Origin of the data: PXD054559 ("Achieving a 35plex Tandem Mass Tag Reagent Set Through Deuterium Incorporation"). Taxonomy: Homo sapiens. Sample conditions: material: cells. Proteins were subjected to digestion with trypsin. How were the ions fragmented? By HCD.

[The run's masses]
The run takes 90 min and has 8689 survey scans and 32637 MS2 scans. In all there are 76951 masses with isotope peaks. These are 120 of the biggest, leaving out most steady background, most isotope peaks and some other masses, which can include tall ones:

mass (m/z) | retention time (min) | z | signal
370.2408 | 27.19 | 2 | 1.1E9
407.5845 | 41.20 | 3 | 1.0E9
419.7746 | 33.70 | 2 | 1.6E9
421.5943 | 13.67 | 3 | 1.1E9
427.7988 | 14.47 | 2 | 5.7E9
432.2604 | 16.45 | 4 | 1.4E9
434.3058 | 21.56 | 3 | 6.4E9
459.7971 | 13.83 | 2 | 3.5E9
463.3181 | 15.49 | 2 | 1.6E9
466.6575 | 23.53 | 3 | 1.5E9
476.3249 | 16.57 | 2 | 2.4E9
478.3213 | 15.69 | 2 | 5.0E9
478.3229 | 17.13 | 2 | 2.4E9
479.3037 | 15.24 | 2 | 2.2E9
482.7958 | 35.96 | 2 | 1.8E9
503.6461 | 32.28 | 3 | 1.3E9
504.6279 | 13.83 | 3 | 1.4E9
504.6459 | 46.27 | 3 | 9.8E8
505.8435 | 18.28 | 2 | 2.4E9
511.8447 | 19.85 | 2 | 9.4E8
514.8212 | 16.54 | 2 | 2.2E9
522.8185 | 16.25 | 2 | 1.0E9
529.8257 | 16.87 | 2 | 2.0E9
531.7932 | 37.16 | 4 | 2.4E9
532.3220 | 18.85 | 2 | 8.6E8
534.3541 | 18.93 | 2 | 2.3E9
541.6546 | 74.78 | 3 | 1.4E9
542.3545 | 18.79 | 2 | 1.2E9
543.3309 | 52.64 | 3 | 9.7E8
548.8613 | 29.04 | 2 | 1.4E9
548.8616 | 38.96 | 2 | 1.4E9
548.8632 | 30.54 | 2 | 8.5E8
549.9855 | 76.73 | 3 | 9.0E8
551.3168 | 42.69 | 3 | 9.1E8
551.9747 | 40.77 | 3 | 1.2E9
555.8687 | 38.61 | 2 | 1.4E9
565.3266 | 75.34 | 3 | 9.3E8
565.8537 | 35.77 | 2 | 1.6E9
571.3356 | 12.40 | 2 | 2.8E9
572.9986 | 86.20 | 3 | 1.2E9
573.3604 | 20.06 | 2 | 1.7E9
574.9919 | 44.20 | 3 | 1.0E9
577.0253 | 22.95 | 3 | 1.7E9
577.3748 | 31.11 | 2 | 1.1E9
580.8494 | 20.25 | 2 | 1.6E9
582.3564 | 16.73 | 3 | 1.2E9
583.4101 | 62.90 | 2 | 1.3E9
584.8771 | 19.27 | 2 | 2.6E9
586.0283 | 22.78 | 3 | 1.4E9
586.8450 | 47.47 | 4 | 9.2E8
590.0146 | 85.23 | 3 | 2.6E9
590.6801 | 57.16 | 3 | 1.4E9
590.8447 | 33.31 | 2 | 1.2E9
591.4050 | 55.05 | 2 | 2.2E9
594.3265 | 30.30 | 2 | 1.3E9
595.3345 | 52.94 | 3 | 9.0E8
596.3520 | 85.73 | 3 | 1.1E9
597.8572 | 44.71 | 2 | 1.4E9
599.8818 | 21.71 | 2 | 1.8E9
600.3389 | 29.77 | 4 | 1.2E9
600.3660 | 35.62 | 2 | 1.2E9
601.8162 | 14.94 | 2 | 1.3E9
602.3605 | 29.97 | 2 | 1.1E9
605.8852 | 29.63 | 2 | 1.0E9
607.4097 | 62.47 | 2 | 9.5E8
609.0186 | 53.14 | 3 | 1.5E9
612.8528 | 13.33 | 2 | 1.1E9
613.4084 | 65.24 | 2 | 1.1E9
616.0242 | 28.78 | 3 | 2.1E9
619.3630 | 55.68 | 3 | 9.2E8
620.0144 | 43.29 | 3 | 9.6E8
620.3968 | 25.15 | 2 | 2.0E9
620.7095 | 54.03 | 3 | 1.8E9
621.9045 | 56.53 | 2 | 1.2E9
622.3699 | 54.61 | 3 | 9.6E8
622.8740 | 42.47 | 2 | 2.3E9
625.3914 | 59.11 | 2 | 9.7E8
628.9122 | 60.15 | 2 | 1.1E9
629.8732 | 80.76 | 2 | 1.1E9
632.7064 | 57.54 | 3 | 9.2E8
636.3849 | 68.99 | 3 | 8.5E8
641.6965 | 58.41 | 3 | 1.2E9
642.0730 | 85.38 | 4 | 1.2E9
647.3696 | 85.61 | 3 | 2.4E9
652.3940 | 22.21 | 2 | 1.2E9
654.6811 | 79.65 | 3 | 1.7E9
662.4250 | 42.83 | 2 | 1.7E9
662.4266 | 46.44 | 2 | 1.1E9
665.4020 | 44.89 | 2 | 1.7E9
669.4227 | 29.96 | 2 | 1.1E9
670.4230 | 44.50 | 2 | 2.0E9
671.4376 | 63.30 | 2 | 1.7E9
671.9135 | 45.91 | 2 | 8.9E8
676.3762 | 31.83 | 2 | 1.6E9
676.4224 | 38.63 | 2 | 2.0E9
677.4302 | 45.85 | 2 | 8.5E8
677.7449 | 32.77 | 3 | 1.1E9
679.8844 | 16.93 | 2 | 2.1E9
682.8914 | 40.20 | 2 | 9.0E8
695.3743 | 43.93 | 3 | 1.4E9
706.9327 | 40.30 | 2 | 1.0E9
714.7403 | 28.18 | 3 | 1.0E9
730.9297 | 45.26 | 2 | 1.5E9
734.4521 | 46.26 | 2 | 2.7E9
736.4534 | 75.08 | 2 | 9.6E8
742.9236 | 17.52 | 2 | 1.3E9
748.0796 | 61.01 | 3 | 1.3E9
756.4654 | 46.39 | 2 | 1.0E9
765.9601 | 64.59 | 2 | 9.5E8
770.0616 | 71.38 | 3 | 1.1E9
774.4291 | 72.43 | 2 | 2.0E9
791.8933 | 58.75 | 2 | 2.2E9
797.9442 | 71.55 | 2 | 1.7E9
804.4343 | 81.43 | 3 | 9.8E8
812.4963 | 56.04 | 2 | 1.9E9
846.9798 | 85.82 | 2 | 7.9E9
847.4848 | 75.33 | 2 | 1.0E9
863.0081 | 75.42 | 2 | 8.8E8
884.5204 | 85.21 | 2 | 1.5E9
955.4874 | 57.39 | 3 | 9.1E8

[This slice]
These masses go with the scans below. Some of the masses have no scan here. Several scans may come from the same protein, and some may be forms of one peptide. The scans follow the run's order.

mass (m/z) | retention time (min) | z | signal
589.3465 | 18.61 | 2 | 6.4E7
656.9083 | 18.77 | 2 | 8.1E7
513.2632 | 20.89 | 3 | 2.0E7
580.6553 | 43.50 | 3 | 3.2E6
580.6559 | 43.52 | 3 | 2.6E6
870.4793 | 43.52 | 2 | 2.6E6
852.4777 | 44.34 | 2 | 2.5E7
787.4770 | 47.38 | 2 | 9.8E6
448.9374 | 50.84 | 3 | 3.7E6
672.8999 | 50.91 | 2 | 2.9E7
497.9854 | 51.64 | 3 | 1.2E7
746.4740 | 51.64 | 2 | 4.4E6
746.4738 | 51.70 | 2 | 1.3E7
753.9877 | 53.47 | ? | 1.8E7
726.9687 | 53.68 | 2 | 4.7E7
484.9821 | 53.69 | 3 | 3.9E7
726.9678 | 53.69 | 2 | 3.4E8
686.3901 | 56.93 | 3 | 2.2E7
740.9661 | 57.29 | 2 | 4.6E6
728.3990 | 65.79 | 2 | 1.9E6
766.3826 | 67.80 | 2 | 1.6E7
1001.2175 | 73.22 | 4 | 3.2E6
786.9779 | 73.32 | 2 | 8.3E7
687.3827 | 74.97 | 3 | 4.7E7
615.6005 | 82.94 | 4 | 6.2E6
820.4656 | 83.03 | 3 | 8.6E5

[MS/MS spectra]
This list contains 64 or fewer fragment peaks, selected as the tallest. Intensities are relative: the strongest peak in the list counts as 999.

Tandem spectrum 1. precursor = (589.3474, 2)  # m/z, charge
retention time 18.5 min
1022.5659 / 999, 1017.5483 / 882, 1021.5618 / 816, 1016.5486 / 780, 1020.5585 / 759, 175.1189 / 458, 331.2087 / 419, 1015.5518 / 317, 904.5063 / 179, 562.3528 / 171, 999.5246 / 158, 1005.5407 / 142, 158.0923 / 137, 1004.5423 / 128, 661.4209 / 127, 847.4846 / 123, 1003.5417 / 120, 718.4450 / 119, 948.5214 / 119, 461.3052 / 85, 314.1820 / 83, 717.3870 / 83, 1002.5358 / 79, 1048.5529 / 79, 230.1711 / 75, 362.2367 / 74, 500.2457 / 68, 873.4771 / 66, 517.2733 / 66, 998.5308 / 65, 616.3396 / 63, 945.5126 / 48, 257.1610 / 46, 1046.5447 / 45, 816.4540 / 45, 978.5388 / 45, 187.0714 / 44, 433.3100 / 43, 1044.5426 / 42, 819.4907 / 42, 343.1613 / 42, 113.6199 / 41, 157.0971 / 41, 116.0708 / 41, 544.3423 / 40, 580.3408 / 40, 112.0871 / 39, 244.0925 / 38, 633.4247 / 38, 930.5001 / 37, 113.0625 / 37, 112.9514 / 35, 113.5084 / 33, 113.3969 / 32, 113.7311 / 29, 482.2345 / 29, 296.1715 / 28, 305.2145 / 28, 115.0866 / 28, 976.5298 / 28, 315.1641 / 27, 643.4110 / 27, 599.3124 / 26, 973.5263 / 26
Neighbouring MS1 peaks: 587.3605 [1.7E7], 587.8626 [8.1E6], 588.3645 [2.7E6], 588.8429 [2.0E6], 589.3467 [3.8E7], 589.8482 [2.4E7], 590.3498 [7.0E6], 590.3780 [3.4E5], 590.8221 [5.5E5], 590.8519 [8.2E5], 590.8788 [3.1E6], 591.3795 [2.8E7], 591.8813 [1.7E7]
Leading candidate: [+304.2071]-GVTVGEGVR
Match probability: 99%
Other possibilities: none found
Protein: Mannose-1-phosphate guanylyltransferase regulatory subunit alpha (GMPPA, Q96IJ6)
Identified fragments: 112.0871: imm. R-NH3, 158.0923: y1-NH3, 175.1189: y1, 244.0925: int GEG, 257.1610: y2-NH3, 305.2145: cleaved tag, 314.1820: y3-NH3, 331.2087: y3, 343.1613: int VGEG, 362.2367: b1, 433.3100: a2, 461.3052: b2, 500.2457: y5-NH3, 517.2733: y5, 544.3423: b3-H2O, 562.3528: b3, 580.3408: prec-H2O++, 599.3124: y6-NH3, 616.3396: y6, 633.4247: a4, 643.4110: b4-H2O, 661.4209: b4, 717.3870: y7, 718.4450: b5, 816.4540: y8, 819.4907: a6, 847.4846: b6, 904.5063: b7

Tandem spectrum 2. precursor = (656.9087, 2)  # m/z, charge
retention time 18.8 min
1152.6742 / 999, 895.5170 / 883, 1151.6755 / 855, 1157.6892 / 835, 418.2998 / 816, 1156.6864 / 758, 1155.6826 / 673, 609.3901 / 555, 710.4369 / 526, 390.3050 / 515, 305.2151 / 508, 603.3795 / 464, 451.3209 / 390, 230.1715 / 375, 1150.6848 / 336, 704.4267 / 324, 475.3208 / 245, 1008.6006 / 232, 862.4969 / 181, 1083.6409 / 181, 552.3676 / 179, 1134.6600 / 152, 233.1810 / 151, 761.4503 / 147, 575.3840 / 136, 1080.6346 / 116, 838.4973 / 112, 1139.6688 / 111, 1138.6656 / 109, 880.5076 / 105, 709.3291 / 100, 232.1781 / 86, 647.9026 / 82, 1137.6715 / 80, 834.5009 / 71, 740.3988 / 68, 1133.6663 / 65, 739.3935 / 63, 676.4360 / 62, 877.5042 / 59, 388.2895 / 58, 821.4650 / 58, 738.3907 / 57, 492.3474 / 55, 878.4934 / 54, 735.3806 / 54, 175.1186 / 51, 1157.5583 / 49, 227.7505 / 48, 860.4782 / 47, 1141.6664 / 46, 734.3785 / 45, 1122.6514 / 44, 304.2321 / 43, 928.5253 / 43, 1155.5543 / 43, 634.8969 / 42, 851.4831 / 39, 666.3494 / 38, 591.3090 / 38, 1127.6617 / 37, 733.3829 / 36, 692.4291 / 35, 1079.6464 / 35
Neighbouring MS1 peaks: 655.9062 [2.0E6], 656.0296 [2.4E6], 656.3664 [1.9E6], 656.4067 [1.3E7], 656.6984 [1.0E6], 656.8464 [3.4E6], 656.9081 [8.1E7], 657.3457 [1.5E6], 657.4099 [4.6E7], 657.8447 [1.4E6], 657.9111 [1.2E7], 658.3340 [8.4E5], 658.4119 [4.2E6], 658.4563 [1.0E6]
Leading candidate: [+304.2071]-IGQTGTK[+304.2071]
Match probability: 99%
Other possibilities: none found
Protein: Cell division cycle protein 27 homolog (CDC27, P30260)
Identified fragments: 305.2151: cleaved tag, 390.3050: a1, 418.2998: b1, 451.3209: y1, 475.3208: b2, 552.3676: y2, 575.3840: a3, 603.3795: b3, 609.3901: y3, 647.9026: prec-H2O++, 676.4360: a4, 692.4291: y4-H2O, 704.4267: b4, 710.4369: y4, 761.4503: b5, 821.4650: y5-NH3, 834.5009: a6, 838.4973: y5, 862.4969: b6, 877.5042: y6-H2O, 878.4934: y6-NH3, 895.5170: y6

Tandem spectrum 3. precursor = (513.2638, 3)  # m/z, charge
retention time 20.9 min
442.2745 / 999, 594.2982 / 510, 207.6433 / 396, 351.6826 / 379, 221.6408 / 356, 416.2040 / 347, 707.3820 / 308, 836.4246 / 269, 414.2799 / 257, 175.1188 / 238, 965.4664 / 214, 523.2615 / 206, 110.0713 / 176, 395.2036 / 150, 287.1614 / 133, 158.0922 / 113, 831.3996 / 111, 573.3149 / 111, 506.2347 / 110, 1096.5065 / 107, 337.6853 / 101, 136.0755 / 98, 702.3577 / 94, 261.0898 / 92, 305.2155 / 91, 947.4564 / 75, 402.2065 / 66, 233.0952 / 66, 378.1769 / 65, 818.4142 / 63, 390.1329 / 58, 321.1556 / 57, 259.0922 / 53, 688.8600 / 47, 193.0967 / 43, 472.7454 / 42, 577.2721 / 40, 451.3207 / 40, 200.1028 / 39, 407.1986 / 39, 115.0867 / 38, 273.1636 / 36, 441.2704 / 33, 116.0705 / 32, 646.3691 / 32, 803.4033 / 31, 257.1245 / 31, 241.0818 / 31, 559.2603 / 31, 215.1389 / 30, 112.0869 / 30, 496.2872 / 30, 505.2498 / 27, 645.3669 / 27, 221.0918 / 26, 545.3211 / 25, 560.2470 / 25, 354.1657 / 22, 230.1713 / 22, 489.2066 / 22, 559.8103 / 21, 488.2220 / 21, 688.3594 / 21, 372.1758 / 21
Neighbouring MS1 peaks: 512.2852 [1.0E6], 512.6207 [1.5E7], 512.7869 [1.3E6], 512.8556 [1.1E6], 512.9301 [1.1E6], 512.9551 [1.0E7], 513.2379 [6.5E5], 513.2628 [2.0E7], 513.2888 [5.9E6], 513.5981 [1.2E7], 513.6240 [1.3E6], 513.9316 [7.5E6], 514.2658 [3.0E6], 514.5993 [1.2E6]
Leading candidate: [+304.2071]-HMEELAQGYR
Match probability: 99%
Other possibilities: none found
Protein: DNA-directed RNA polymerase III subunit RPC2 (POLR3B, Q9NW08)
Identified fragments: 110.0713: imm. H, 112.0869: imm. R-NH3, 136.0755: imm. Y, 158.0922: y1-NH3, 175.1188: y1, 193.0967: int GY-CO, 200.1028: int AQ, 221.0918: int GY, 221.6408: b1++, 233.0952: int ME-CO, 241.0818: int EE-H2O, 257.1245: int AQG, 259.0922: int EE, 261.0898: int ME, 287.1614: b2++, 305.2155: cleaved tag, 321.1556: y2-NH3, 351.6826: b3++, 354.1657: int EEL-H2O, 372.1758: int EEL, 378.1769: y3-NH3, 390.1329: int MEE, 395.2036: y3, 407.1986: b4-H2O++, 414.2799: a1, 416.2040: b4++, 442.2745: b1, 472.7454: b5++, 505.2498: y4-H2O, 506.2347: y4-NH3, 523.2615: y4, 545.3211: a2, 573.3149: b2, 577.2721: y5-NH3, 594.2982: y5, 702.3577: b3, 707.3820: y6, 803.4033: a4, 818.4142: y7-H2O, 831.3996: b4, 836.4246: y7, 947.4564: y8-H2O, 965.4664: y8, 1096.5065: y9

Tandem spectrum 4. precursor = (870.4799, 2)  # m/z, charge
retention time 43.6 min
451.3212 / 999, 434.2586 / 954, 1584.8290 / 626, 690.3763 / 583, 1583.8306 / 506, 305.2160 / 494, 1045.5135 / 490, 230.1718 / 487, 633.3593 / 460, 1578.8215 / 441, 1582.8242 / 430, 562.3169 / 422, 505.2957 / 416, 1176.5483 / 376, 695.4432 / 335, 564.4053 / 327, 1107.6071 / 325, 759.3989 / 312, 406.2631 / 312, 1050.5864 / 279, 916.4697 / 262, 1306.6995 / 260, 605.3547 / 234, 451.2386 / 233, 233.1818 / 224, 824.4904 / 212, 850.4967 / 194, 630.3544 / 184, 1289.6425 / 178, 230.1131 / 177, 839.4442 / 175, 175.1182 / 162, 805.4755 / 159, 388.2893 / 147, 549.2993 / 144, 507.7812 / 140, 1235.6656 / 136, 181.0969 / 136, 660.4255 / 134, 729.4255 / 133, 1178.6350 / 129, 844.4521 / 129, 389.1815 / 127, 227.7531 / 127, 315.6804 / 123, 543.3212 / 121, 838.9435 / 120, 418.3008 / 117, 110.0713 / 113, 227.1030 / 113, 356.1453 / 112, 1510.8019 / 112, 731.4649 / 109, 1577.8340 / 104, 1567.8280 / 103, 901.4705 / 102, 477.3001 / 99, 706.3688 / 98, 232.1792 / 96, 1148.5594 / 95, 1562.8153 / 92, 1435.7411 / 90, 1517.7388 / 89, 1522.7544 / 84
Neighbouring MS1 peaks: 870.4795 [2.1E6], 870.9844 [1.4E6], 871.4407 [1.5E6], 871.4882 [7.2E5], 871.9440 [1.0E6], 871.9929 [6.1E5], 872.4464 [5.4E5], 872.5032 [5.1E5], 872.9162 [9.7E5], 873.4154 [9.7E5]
Leading candidate: [+304.2071]-EAGAGPEEMLK[+304.2071]
Match probability: 99%
Other possibilities: none found
Protein: B-cell CLL/lymphoma 9 protein (BCL9, O00512)
Identified fragments: 227.1030: int PE, 305.2160: cleaved tag, 356.1453: int PEE, 406.2631: a1, 434.2586: b1, 451.3212: y1, 477.3001: a2, 505.2957: b2, 562.3169: b3, 564.4053: y2, 633.3593: b4, 690.3763: b5, 695.4432: y3, 824.4904: y4, 916.4697: b7, 1045.5135: b8, 1050.5864: y6, 1107.6071: y7, 1148.5594: a9, 1176.5483: b9, 1178.6350: y8, 1235.6656: y9, 1289.6425: b10, 1306.6995: y10

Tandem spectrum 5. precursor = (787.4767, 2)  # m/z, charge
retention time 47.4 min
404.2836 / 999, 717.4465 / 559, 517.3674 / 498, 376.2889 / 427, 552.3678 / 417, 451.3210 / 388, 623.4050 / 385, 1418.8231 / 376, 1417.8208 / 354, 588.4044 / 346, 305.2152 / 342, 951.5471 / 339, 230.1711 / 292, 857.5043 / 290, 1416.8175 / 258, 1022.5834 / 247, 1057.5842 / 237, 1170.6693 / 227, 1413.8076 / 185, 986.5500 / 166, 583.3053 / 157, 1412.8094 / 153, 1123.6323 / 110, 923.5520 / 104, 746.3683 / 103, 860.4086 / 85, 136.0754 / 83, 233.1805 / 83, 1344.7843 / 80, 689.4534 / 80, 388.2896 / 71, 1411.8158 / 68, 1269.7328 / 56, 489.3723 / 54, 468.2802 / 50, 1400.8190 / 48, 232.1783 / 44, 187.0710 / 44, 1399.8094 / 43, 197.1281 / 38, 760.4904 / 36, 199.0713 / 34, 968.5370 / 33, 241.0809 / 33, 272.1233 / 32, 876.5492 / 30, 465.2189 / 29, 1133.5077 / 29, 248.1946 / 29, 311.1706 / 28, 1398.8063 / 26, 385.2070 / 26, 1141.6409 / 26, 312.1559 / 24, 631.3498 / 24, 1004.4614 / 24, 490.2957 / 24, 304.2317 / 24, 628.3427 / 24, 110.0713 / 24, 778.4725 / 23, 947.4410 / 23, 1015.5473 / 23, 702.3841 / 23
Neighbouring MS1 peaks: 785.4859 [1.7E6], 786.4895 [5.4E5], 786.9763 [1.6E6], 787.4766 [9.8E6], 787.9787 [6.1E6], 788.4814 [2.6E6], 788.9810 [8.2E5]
Leading candidate: [+304.2071]-VIAEAYATK[+304.2071]
Match probability: 99%
Other possibilities: none found
Protein: Tetratricopeptide repeat protein 7B (TTC7B, Q86TV6)
Identified fragments: 136.0754: imm. Y, 272.1233: int AEA, 305.2152: cleaved tag, 376.2889: a1, 385.2070: int IAEA, 404.2836: b1, 451.3210: y1, 489.3723: a2, 517.3674: b2, 552.3678: y2, 588.4044: b3, 623.4050: y3, 689.4534: a4, 717.4465: b4, 778.4725: prec-H2O++, 857.5043: y5, 923.5520: a6, 951.5471: b6, 968.5370: y6-H2O, 986.5500: y6, 1022.5834: b7, 1057.5842: y7, 1123.6323: b8, 1170.6693: y8

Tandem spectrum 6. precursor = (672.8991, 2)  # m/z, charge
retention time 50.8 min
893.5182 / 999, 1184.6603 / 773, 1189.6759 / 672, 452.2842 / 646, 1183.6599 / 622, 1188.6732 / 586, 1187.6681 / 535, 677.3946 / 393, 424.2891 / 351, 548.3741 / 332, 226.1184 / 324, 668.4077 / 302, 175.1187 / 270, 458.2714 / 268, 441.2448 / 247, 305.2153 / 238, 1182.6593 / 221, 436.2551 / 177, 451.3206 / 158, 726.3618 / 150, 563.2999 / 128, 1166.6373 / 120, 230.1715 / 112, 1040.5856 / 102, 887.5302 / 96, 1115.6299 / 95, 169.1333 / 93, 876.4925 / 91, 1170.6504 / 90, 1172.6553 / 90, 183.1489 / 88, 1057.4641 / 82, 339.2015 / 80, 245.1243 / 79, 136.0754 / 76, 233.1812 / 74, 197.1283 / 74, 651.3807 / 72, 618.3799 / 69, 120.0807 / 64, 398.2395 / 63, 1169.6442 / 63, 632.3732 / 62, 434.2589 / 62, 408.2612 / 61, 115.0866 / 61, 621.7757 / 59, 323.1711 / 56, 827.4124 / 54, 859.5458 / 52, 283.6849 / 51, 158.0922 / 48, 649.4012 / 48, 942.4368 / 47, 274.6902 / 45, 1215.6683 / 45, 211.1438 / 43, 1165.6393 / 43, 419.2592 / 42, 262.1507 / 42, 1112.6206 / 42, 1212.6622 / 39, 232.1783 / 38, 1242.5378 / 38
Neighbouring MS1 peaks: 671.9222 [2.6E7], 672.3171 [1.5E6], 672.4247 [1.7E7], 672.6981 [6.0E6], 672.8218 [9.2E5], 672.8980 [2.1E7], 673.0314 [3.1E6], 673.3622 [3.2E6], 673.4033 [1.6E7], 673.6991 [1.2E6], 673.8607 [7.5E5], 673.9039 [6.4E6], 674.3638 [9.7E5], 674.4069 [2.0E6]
Leading candidate: [+304.2071]-FPQPIPVSR
Match probability: 99%
Other possibilities: none found
Protein: Mediator of RNA polymerase II transcription subunit 1 (MED1, Q15648)
Identified fragments: 120.0807: imm. F, 158.0922: y1-NH3, 175.1187: y1, 245.1243: y2-NH3, 262.1507: y2, 305.2153: cleaved tag, 323.1711: int PQP, 339.2015: int QPI, 424.2891: a1, 436.2551: int PQPI, 441.2448: y4-NH3, 452.2842: b1, 458.2714: y4, 632.3732: int PQPIPV, 649.4012: a3, 651.3807: y6-NH3, 668.4077: y6, 677.3946: b3, 876.4925: y8-NH3, 887.5302: b5, 893.5182: y8

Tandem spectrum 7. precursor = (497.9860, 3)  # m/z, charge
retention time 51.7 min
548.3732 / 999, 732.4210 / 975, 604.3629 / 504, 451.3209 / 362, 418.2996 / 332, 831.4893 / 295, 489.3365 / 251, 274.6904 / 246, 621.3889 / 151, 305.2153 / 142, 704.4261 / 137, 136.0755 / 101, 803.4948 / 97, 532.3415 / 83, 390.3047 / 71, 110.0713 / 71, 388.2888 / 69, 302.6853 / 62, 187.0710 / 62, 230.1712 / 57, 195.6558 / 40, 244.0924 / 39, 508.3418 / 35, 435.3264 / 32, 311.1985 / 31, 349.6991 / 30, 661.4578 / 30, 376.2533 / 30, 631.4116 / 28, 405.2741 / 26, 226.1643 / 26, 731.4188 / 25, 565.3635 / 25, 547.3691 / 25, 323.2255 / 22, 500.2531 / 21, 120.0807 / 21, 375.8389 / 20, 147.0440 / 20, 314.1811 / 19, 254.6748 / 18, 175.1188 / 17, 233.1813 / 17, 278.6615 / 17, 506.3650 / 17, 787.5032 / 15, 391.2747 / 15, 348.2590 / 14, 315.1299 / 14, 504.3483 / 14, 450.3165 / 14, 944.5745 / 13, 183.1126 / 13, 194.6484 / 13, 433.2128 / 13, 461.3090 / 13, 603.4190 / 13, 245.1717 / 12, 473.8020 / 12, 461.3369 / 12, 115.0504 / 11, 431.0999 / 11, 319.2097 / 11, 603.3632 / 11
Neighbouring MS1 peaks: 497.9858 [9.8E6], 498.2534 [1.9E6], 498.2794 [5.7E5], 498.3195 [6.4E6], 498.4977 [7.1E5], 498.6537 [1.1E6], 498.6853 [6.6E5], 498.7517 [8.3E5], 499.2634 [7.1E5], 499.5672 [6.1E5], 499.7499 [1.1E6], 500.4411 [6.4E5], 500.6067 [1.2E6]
Leading candidate: [+304.2071]-IADQVIPK[+304.2071]
Match probability: 99%
Other possibilities: none found
Protein: DNA-directed RNA polymerase III subunit RPC2 (POLR3B, Q9NW08)
Identified fragments: 187.0710: int AD, 226.1643: y1++, 244.0924: int DQ, 274.6904: y2++, 305.2153: cleaved tag, 315.1299: int ADQ, 390.3047: a1, 418.2996: b1, 451.3209: y1, 461.3369: a2, 489.3365: b2, 548.3732: y2, 604.3629: b3, 661.4578: y3, 704.4261: a4, 732.4210: b4, 803.4948: a5, 831.4893: b5, 944.5745: b6

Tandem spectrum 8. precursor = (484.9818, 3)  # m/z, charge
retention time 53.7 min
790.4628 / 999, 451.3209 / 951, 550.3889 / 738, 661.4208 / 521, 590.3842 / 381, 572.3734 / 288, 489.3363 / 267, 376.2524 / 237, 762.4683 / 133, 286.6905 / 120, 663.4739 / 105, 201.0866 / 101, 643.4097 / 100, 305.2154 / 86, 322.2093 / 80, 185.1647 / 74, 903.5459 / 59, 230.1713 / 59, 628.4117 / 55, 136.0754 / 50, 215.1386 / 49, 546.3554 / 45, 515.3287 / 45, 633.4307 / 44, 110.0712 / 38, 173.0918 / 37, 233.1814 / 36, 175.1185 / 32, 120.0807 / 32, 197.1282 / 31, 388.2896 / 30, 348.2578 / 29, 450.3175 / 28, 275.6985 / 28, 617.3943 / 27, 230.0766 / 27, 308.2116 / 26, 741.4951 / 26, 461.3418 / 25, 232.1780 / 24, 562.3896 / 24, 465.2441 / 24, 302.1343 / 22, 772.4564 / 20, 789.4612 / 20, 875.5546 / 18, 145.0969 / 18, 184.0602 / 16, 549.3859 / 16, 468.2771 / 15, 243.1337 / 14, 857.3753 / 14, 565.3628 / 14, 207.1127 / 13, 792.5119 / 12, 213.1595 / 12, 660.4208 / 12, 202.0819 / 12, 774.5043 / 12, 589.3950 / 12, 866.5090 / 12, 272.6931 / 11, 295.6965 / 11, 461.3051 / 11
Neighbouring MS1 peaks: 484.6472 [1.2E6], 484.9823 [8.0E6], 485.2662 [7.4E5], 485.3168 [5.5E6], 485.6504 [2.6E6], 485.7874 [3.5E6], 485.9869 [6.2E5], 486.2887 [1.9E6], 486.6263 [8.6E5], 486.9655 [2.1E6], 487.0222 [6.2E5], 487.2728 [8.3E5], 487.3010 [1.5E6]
Leading candidate: [+304.2071]-ALTAEIVK[+304.2071]
Match probability: 99%
Other possibilities: none found
Protein: Lon protease homolog, mitochondrial (LONP1, P36776)
Identified fragments: 145.0969: int TA-CO, 173.0918: int TA, 185.1647: int IV-CO, 197.1282: int LT-H2O, 201.0866: int AE, 213.1595: int IV, 215.1386: int LT, 243.1337: int EI, 275.6985: y2++, 302.1343: int TAE, 305.2154: cleaved tag, 348.2578: a1, 376.2524: b1, 451.3209: y1, 461.3418: a2, 489.3363: b2, 550.3889: y2, 562.3896: a3, 572.3734: b3-H2O, 590.3842: b3, 633.4307: a4, 643.4097: b4-H2O, 661.4208: b4, 663.4739: y3, 762.4683: a5, 772.4564: b5-H2O, 774.5043: y4-H2O, 790.4628: b5, 792.5119: y4, 875.5546: a6, 903.5459: b6

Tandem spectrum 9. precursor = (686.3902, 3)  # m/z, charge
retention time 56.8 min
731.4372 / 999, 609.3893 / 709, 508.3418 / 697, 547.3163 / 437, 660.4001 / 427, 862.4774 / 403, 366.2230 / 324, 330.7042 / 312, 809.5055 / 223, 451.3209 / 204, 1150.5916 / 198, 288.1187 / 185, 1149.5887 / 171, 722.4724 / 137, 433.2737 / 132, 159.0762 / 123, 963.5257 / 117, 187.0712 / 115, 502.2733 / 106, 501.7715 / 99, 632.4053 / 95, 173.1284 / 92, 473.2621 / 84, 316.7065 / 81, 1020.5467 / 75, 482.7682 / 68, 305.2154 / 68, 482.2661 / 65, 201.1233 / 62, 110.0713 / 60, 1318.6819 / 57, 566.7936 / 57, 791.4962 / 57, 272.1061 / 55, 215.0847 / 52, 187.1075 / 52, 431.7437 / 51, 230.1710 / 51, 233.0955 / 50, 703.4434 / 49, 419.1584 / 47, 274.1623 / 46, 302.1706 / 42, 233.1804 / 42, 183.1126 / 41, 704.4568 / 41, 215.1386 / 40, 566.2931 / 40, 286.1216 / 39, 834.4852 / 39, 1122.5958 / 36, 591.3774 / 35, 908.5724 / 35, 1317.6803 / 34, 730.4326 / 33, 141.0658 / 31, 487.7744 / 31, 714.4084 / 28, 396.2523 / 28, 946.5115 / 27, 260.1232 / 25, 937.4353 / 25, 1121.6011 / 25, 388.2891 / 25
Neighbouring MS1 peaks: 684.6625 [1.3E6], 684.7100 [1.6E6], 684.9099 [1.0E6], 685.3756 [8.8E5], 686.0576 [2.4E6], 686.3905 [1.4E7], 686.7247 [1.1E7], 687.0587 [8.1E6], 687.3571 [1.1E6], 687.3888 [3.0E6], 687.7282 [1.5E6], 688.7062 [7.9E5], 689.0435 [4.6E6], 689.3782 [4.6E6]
Leading candidate: [+304.2071]-QNLAMTGEVSLTGK[+304.2071]
Match probability: 99%
Other possibilities: none found
Protein: Lon protease homolog, mitochondrial (LONP1, P36776)
Identified fragments: 141.0658: int TG-H2O, 159.0762: int TG, 173.1284: int SL-CO, 183.1126: int SL-H2O, 187.0712: int GE, 187.1075: int VS, 201.1233: int SL, 215.0847: int MT-H2O, 215.1386: int LT, 233.0955: int MT, 288.1187: int TGE, 302.1706: int SLT, 305.2154: cleaved tag, 396.2523: y5-H2O++, 419.1584: int MTGE, 433.2737: b1, 451.3209: y1, 508.3418: y2, 547.3163: b2, 591.3774: y3-H2O, 609.3893: y3, 632.4053: a3, 660.4001: b3, 703.4434: a4, 704.4568: y4-H2O, 714.4084: b4-NH3, 722.4724: y4, 731.4372: b4, 791.4962: y5-H2O, 809.5055: y5, 834.4852: a5, 862.4774: b5, 908.5724: y6, 963.5257: b6, 1020.5467: b7, 1121.6011: a8, 1149.5887: b8, 1150.5916: b8 13C, 1317.6803: b10-H2O

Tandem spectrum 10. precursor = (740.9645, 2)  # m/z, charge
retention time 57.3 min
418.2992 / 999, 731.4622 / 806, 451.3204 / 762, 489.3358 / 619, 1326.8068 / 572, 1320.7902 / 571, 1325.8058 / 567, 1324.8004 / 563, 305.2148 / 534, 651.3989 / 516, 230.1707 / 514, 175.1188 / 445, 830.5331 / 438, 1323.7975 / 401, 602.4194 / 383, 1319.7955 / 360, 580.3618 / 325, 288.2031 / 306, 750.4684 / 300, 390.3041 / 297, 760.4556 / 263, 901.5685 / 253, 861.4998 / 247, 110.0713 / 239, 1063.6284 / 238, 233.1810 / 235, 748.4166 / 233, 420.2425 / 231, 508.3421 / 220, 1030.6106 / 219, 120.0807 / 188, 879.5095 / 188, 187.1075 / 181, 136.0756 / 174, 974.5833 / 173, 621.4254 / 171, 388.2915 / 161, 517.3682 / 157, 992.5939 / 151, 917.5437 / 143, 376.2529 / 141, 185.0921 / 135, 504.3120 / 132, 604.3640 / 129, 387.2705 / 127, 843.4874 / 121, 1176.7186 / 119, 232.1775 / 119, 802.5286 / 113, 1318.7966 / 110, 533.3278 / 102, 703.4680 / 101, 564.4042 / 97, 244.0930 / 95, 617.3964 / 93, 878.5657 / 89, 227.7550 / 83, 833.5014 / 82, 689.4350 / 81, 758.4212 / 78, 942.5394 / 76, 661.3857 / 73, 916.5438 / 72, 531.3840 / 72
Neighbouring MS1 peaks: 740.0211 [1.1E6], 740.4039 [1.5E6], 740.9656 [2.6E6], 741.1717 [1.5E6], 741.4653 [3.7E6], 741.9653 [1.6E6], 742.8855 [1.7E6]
Leading candidate: [+304.2071]-LALEVAEK[+304.2071]
Match probability: 99%
Other possibilities: none found
Protein: Trafficking protein particle complex subunit 4 (TRAPPC4, Q9Y296)
Identified fragments: 305.2148: cleaved tag, 390.3041: a1, 418.2992: b1, 451.3204: y1, 489.3358: b2, 580.3618: y2, 602.4194: b3, 651.3989: y3, 703.4680: a4, 731.4622: b4, 750.4684: y4, 830.5331: b5, 861.4998: y5-H2O, 879.5095: y5, 901.5685: b6, 974.5833: y6-H2O, 992.5939: y6, 1030.6106: b7, 1063.6284: y7

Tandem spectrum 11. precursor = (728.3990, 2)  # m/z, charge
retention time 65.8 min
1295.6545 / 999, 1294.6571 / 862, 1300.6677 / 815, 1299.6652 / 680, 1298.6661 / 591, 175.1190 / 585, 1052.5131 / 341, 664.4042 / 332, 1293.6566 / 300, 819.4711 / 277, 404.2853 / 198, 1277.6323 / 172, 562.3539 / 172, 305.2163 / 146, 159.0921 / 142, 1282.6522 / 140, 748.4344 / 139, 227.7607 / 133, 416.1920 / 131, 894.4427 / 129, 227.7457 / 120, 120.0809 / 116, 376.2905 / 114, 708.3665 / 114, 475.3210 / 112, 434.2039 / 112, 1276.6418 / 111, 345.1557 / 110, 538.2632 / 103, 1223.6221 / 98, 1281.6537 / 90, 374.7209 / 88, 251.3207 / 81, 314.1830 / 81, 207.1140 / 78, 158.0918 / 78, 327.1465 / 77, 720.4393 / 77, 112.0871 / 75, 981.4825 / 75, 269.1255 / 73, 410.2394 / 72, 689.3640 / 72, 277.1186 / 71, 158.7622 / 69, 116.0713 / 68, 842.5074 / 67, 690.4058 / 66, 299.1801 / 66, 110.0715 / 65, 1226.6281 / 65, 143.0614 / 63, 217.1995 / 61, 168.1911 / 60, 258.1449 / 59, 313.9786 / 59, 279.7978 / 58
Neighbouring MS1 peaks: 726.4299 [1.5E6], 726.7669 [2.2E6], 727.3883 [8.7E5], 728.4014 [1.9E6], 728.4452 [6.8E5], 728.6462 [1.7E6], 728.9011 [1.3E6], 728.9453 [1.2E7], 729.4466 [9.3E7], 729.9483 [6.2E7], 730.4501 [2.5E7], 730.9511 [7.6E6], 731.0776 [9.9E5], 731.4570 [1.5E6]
Leading candidate: [+304.2071]-VASWAVSFER
Match probability: 99%
Other possibilities: none found
Protein: Regulator of G-protein signaling 12 (RGS12, O14924)
Identified fragments: 112.0871: imm. R-NH3, 120.0809: imm. F, 158.0918: y1-NH3, 159.0921: imm. W, 175.1190: y1, 258.1449: int AVS, 305.2163: cleaved tag, 327.1465: int ASW-H2O, 345.1557: int ASW, 376.2905: a1, 404.2853: b1, 416.1920: int ASWA, 434.2039: y3-NH3, 475.3210: b2, 538.2632: y4, 562.3539: b3, 708.3665: y6, 720.4393: a4, 748.4344: b4, 819.4711: b5, 894.4427: y7, 981.4825: y8, 1052.5131: y9

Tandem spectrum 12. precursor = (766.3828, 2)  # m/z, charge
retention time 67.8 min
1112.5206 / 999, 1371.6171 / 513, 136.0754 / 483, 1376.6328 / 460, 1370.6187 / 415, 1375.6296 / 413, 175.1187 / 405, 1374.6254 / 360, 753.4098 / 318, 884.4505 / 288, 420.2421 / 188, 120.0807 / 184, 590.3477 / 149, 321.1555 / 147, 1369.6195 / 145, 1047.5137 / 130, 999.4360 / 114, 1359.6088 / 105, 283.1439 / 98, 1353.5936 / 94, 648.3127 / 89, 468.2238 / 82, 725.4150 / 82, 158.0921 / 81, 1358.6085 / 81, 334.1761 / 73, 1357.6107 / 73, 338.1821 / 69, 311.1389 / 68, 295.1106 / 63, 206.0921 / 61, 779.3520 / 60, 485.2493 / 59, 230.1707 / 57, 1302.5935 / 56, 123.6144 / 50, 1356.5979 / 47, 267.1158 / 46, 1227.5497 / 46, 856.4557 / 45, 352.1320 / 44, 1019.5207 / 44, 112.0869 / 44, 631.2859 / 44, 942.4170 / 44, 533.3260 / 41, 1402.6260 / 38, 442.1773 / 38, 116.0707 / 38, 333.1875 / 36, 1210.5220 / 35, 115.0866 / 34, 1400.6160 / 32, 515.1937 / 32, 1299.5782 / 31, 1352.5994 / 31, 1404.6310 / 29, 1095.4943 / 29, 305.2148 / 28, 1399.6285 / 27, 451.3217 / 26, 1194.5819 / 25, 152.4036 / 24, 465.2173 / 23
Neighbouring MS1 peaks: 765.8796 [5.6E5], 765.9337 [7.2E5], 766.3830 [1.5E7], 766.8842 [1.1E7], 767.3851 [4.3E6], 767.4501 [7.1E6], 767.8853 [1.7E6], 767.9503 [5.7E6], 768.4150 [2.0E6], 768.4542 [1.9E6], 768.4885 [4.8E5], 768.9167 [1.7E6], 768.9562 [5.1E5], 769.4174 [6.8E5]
Leading candidate: [+304.2071]-DLGYMYFYR
Match probability: 99%
Other possibilities: none found
Protein: Ubiquitin carboxyl-terminal hydrolase 13 (USP13, Q92995)
Identified fragments: 112.0869: imm. R-NH3, 120.0807: imm. F, 136.0754: imm. Y, 158.0921: y1-NH3, 175.1187: y1, 267.1158: int YM-CO, 283.1439: int YF-CO, 295.1106: int YM, 305.2148: cleaved tag, 311.1389: int YF, 321.1555: y2-NH3, 334.1761: int LGY, 338.1821: y2, 352.1320: int GYM, 420.2421: b1, 442.1773: int MYF, 465.2173: int LGYM, 468.2238: y3-NH3, 485.2493: y3, 515.1937: int GYMY, 533.3260: b2, 590.3477: b3, 631.2859: y4-NH3, 648.3127: y4, 725.4150: a4, 753.4098: b4, 779.3520: y5, 856.4557: a5, 884.4505: b5, 942.4170: y6, 999.4360: y7, 1019.5207: a6, 1047.5137: b6, 1095.4943: y8-NH3, 1112.5206: y8, 1194.5819: b7

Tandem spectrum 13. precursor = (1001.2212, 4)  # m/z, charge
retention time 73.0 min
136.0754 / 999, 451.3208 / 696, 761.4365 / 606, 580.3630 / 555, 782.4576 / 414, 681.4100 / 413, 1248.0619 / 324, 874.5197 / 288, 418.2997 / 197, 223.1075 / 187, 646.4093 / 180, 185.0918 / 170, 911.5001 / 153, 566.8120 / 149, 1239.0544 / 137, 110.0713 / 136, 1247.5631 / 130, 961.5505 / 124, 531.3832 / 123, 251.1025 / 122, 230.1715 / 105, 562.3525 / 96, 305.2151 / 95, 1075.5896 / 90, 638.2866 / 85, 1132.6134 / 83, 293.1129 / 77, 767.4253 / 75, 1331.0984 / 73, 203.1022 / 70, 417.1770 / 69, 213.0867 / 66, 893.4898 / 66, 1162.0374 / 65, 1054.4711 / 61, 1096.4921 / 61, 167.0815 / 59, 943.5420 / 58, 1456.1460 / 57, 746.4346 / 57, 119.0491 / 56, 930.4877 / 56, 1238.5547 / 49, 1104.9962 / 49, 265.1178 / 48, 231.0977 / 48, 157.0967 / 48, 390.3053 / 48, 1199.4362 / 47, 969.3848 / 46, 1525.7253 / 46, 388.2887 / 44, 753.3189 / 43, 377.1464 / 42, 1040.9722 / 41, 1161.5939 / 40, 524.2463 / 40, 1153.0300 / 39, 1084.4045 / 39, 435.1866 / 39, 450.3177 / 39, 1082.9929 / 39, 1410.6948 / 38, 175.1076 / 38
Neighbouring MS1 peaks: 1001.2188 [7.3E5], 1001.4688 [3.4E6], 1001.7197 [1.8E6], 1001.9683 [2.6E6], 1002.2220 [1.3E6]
Leading candidate: [+304.2071]-LLDDISNGYDDSEDGGHTLGDPSYSYETTEK[+304.2071]
Match probability: 99%
Other possibilities: none found
Protein: Microtubule-associated protein 1B (MAP1B, P46821)
Identified fragments: 110.0713: imm. H, 136.0754: imm. Y, 157.0967: int PS-CO, 167.0815: int PS-H2O, 175.1076: int TT-CO, 185.0918: int PS, 203.1022: int TT, 213.0867: int DP, 223.1075: int SY-CO, 231.0977: int ET, 251.1025: int SY, 265.1178: int YE-CO, 293.1129: int YE, 305.2151: cleaved tag, 390.3053: a1, 418.2997: b1, 435.1866: int PSYS, 451.3208: y1, 531.3832: b2, 562.3525: y2-H2O, 580.3630: y2, 646.4093: b3, 681.4100: y3, 761.4365: b4, 782.4576: y4, 874.5197: b5, 893.4898: y5-H2O, 911.5001: y5, 943.5420: b6-H2O, 961.5505: b6, 1054.4711: b17++, 1075.5896: b7, 1096.4921: b18-NH3++, 1104.9962: b18++, 1132.6134: b8, 1153.0300: b19-NH3++, 1161.5939: y7, 1238.5547: b21-H2O++, 1239.0544: b21-H2O++ 13C, 1247.5631: b21++, 1248.0619: b21++ 13C, 1331.0984: b23-NH3++, 1410.6948: b10, 1456.1460: b25-NH3++, 1525.7253: b11

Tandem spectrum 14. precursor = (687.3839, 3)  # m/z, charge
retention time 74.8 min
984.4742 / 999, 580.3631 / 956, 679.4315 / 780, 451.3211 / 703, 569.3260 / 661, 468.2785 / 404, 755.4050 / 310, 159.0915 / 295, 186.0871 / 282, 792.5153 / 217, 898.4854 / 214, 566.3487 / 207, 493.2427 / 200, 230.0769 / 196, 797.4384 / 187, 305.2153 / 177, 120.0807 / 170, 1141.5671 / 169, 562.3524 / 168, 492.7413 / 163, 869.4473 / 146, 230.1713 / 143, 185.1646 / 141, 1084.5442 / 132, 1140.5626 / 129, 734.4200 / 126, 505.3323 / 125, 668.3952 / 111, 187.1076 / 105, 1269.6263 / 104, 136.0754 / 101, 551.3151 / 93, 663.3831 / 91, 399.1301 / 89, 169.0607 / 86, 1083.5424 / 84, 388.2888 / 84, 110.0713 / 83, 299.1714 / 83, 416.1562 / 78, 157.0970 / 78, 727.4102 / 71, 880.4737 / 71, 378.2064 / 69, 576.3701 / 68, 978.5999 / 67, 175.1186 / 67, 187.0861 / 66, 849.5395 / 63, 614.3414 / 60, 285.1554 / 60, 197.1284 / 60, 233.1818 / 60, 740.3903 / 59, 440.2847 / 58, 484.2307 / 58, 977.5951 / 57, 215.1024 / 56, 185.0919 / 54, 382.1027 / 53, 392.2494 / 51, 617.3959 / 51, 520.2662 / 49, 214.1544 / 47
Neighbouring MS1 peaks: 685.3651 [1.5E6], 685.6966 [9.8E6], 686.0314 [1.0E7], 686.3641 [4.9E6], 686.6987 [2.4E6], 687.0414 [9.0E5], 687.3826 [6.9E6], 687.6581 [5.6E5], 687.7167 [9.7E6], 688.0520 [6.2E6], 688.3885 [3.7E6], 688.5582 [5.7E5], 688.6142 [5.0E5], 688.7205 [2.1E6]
Leading candidate: [+304.2071]-YTWNDVGQLVEK[+304.2071]
Match probability: 99%
Other possibilities: none found
Protein: Glycogen debranching enzyme (AGL, P35573)
Identified fragments: 136.0754: imm. Y, 157.0970: int VG, 159.0915: imm. W, 186.0871: int GQ, 187.1076: int DV-CO, 215.1024: int DV, 230.0769: int ND, 285.1554: int VGQ, 299.1714: int GQL, 305.2153: cleaved tag, 416.1562: int WND, 440.2847: a1, 451.3211: y1, 468.2785: b1, 551.3151: b2-H2O, 562.3524: y2-H2O, 569.3260: b2, 580.3631: y2, 679.4315: y3, 727.4102: a3, 755.4050: b3, 792.5153: y4, 869.4473: b4, 977.5951: y6, 978.5999: y6 13C, 984.4742: b5, 1083.5424: b6, 1140.5626: b7, 1141.5671: b7 13C

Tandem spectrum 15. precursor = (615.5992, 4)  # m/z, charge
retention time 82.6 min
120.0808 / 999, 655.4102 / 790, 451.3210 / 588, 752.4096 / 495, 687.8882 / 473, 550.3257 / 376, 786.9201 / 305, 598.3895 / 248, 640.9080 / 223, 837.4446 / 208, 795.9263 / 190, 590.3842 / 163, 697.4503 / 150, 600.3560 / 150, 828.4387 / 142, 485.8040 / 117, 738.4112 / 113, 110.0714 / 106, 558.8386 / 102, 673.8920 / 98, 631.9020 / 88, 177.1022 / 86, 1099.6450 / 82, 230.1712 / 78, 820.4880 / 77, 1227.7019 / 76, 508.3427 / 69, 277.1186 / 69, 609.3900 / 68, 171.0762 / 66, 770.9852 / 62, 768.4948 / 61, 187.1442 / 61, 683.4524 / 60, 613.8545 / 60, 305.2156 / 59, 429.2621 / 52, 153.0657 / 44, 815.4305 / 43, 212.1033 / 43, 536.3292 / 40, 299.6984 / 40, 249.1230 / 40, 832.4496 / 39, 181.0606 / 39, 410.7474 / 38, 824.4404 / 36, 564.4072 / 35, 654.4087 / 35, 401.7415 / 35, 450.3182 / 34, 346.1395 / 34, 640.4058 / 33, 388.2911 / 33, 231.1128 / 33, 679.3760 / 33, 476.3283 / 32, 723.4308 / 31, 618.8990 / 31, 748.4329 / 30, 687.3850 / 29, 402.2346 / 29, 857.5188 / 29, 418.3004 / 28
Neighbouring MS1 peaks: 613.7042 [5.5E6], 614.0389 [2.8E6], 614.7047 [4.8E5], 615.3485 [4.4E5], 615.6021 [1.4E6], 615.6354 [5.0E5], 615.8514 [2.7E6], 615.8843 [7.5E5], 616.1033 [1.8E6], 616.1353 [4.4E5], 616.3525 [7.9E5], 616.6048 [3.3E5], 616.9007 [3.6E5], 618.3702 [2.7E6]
Leading candidate: [+304.2071]-VRPAELEQFESTIGFK[+304.2071]
Match probability: 99%
Other possibilities: none found
Protein: Band 4.1-like protein 2 (EPB41L2, O43491)
Identified fragments: 120.0808: imm. F, 249.1230: int FE-CO, 277.1186: int FE, 299.6984: y2++, 305.2156: cleaved tag, 429.2621: b5++, 451.3210: y1, 485.8040: b6++, 550.3257: b7++, 598.3895: y2, 640.4058: b3-NH3, 655.4102: y3, 679.3760: b9-NH3++, 687.8882: b9++, 752.4096: b10++, 768.4948: y4, 786.9201: b11-H2O++, 795.9263: b11++, 837.4446: b12-H2O++, 857.5188: b5, 1099.6450: b7, 1227.7019: b8

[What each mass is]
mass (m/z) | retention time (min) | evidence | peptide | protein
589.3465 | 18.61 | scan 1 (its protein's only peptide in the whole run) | [+304.2071]-GVTVGEGVR | GMPPA (rests on one peptide)
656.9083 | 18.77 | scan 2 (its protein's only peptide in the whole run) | [+304.2071]-IGQTGTK[+304.2071] | CDC27 (rests on one peptide)
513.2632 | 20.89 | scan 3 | [+304.2071]-HMEELAQGYR | POLR3B
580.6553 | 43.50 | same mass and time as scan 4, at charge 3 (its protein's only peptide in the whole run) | [+304.2071]-EAGAGPEEMLK[+304.2071] | BCL9 (rests on one peptide)
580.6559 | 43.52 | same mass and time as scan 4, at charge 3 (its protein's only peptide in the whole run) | [+304.2071]-EAGAGPEEMLK[+304.2071] | BCL9 (rests on one peptide)
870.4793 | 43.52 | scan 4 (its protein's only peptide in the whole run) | [+304.2071]-EAGAGPEEMLK[+304.2071] | BCL9 (rests on one peptide)
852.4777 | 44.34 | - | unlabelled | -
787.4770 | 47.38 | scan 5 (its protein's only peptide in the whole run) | [+304.2071]-VIAEAYATK[+304.2071] | TTC7B (rests on one peptide)
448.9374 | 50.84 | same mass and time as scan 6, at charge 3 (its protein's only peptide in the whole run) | [+304.2071]-FPQPIPVSR | MED1 (rests on one peptide)
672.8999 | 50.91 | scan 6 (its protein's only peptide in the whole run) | [+304.2071]-FPQPIPVSR | MED1 (rests on one peptide)
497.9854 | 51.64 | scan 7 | [+304.2071]-IADQVIPK[+304.2071] | POLR3B
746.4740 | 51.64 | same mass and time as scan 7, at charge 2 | [+304.2071]-IADQVIPK[+304.2071] | POLR3B
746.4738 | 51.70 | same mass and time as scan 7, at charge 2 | [+304.2071]-IADQVIPK[+304.2071] | POLR3B
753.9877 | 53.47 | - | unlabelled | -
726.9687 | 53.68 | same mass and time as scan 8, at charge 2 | [+304.2071]-ALTAEIVK[+304.2071] | LONP1
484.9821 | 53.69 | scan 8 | [+304.2071]-ALTAEIVK[+304.2071] | LONP1
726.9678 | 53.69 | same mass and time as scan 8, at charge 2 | [+304.2071]-ALTAEIVK[+304.2071] | LONP1
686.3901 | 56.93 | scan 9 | [+304.2071]-QNLAMTGEVSLTGK[+304.2071] | LONP1
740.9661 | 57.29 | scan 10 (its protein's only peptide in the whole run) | [+304.2071]-LALEVAEK[+304.2071] | TRAPPC4 (rests on one peptide)
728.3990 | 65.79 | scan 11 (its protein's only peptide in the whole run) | [+304.2071]-VASWAVSFER | RGS12 (rests on one peptide)
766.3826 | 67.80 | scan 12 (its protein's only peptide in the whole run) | [+304.2071]-DLGYMYFYR | USP13 (rests on one peptide)
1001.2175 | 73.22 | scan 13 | [+304.2071]-LLDDISNGYDDSEDGGHTLGDPSYSYETTEK[+304.2071] | MAP1B
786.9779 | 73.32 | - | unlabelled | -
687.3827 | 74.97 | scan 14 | [+304.2071]-YTWNDVGQLVEK[+304.2071] | AGL
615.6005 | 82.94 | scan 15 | [+304.2071]-VRPAELEQFESTIGFK[+304.2071] | EPB41L2
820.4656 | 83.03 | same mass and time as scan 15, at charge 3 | [+304.2071]-VRPAELEQFESTIGFK[+304.2071] | EPB41L2

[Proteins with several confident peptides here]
- Scans 3 and 7: 2 peptides of DNA-directed RNA polymerase III subunit RPC2 (POLR3B, Q9NW08). These scans cover residues 387-394 and 610-619 of its 1133 residues.
- Scans 8 and 9: 2 peptides of Lon protease homolog, mitochondrial (LONP1, P36776). These scans cover residues 291-298 and 875-888 of its 959 residues.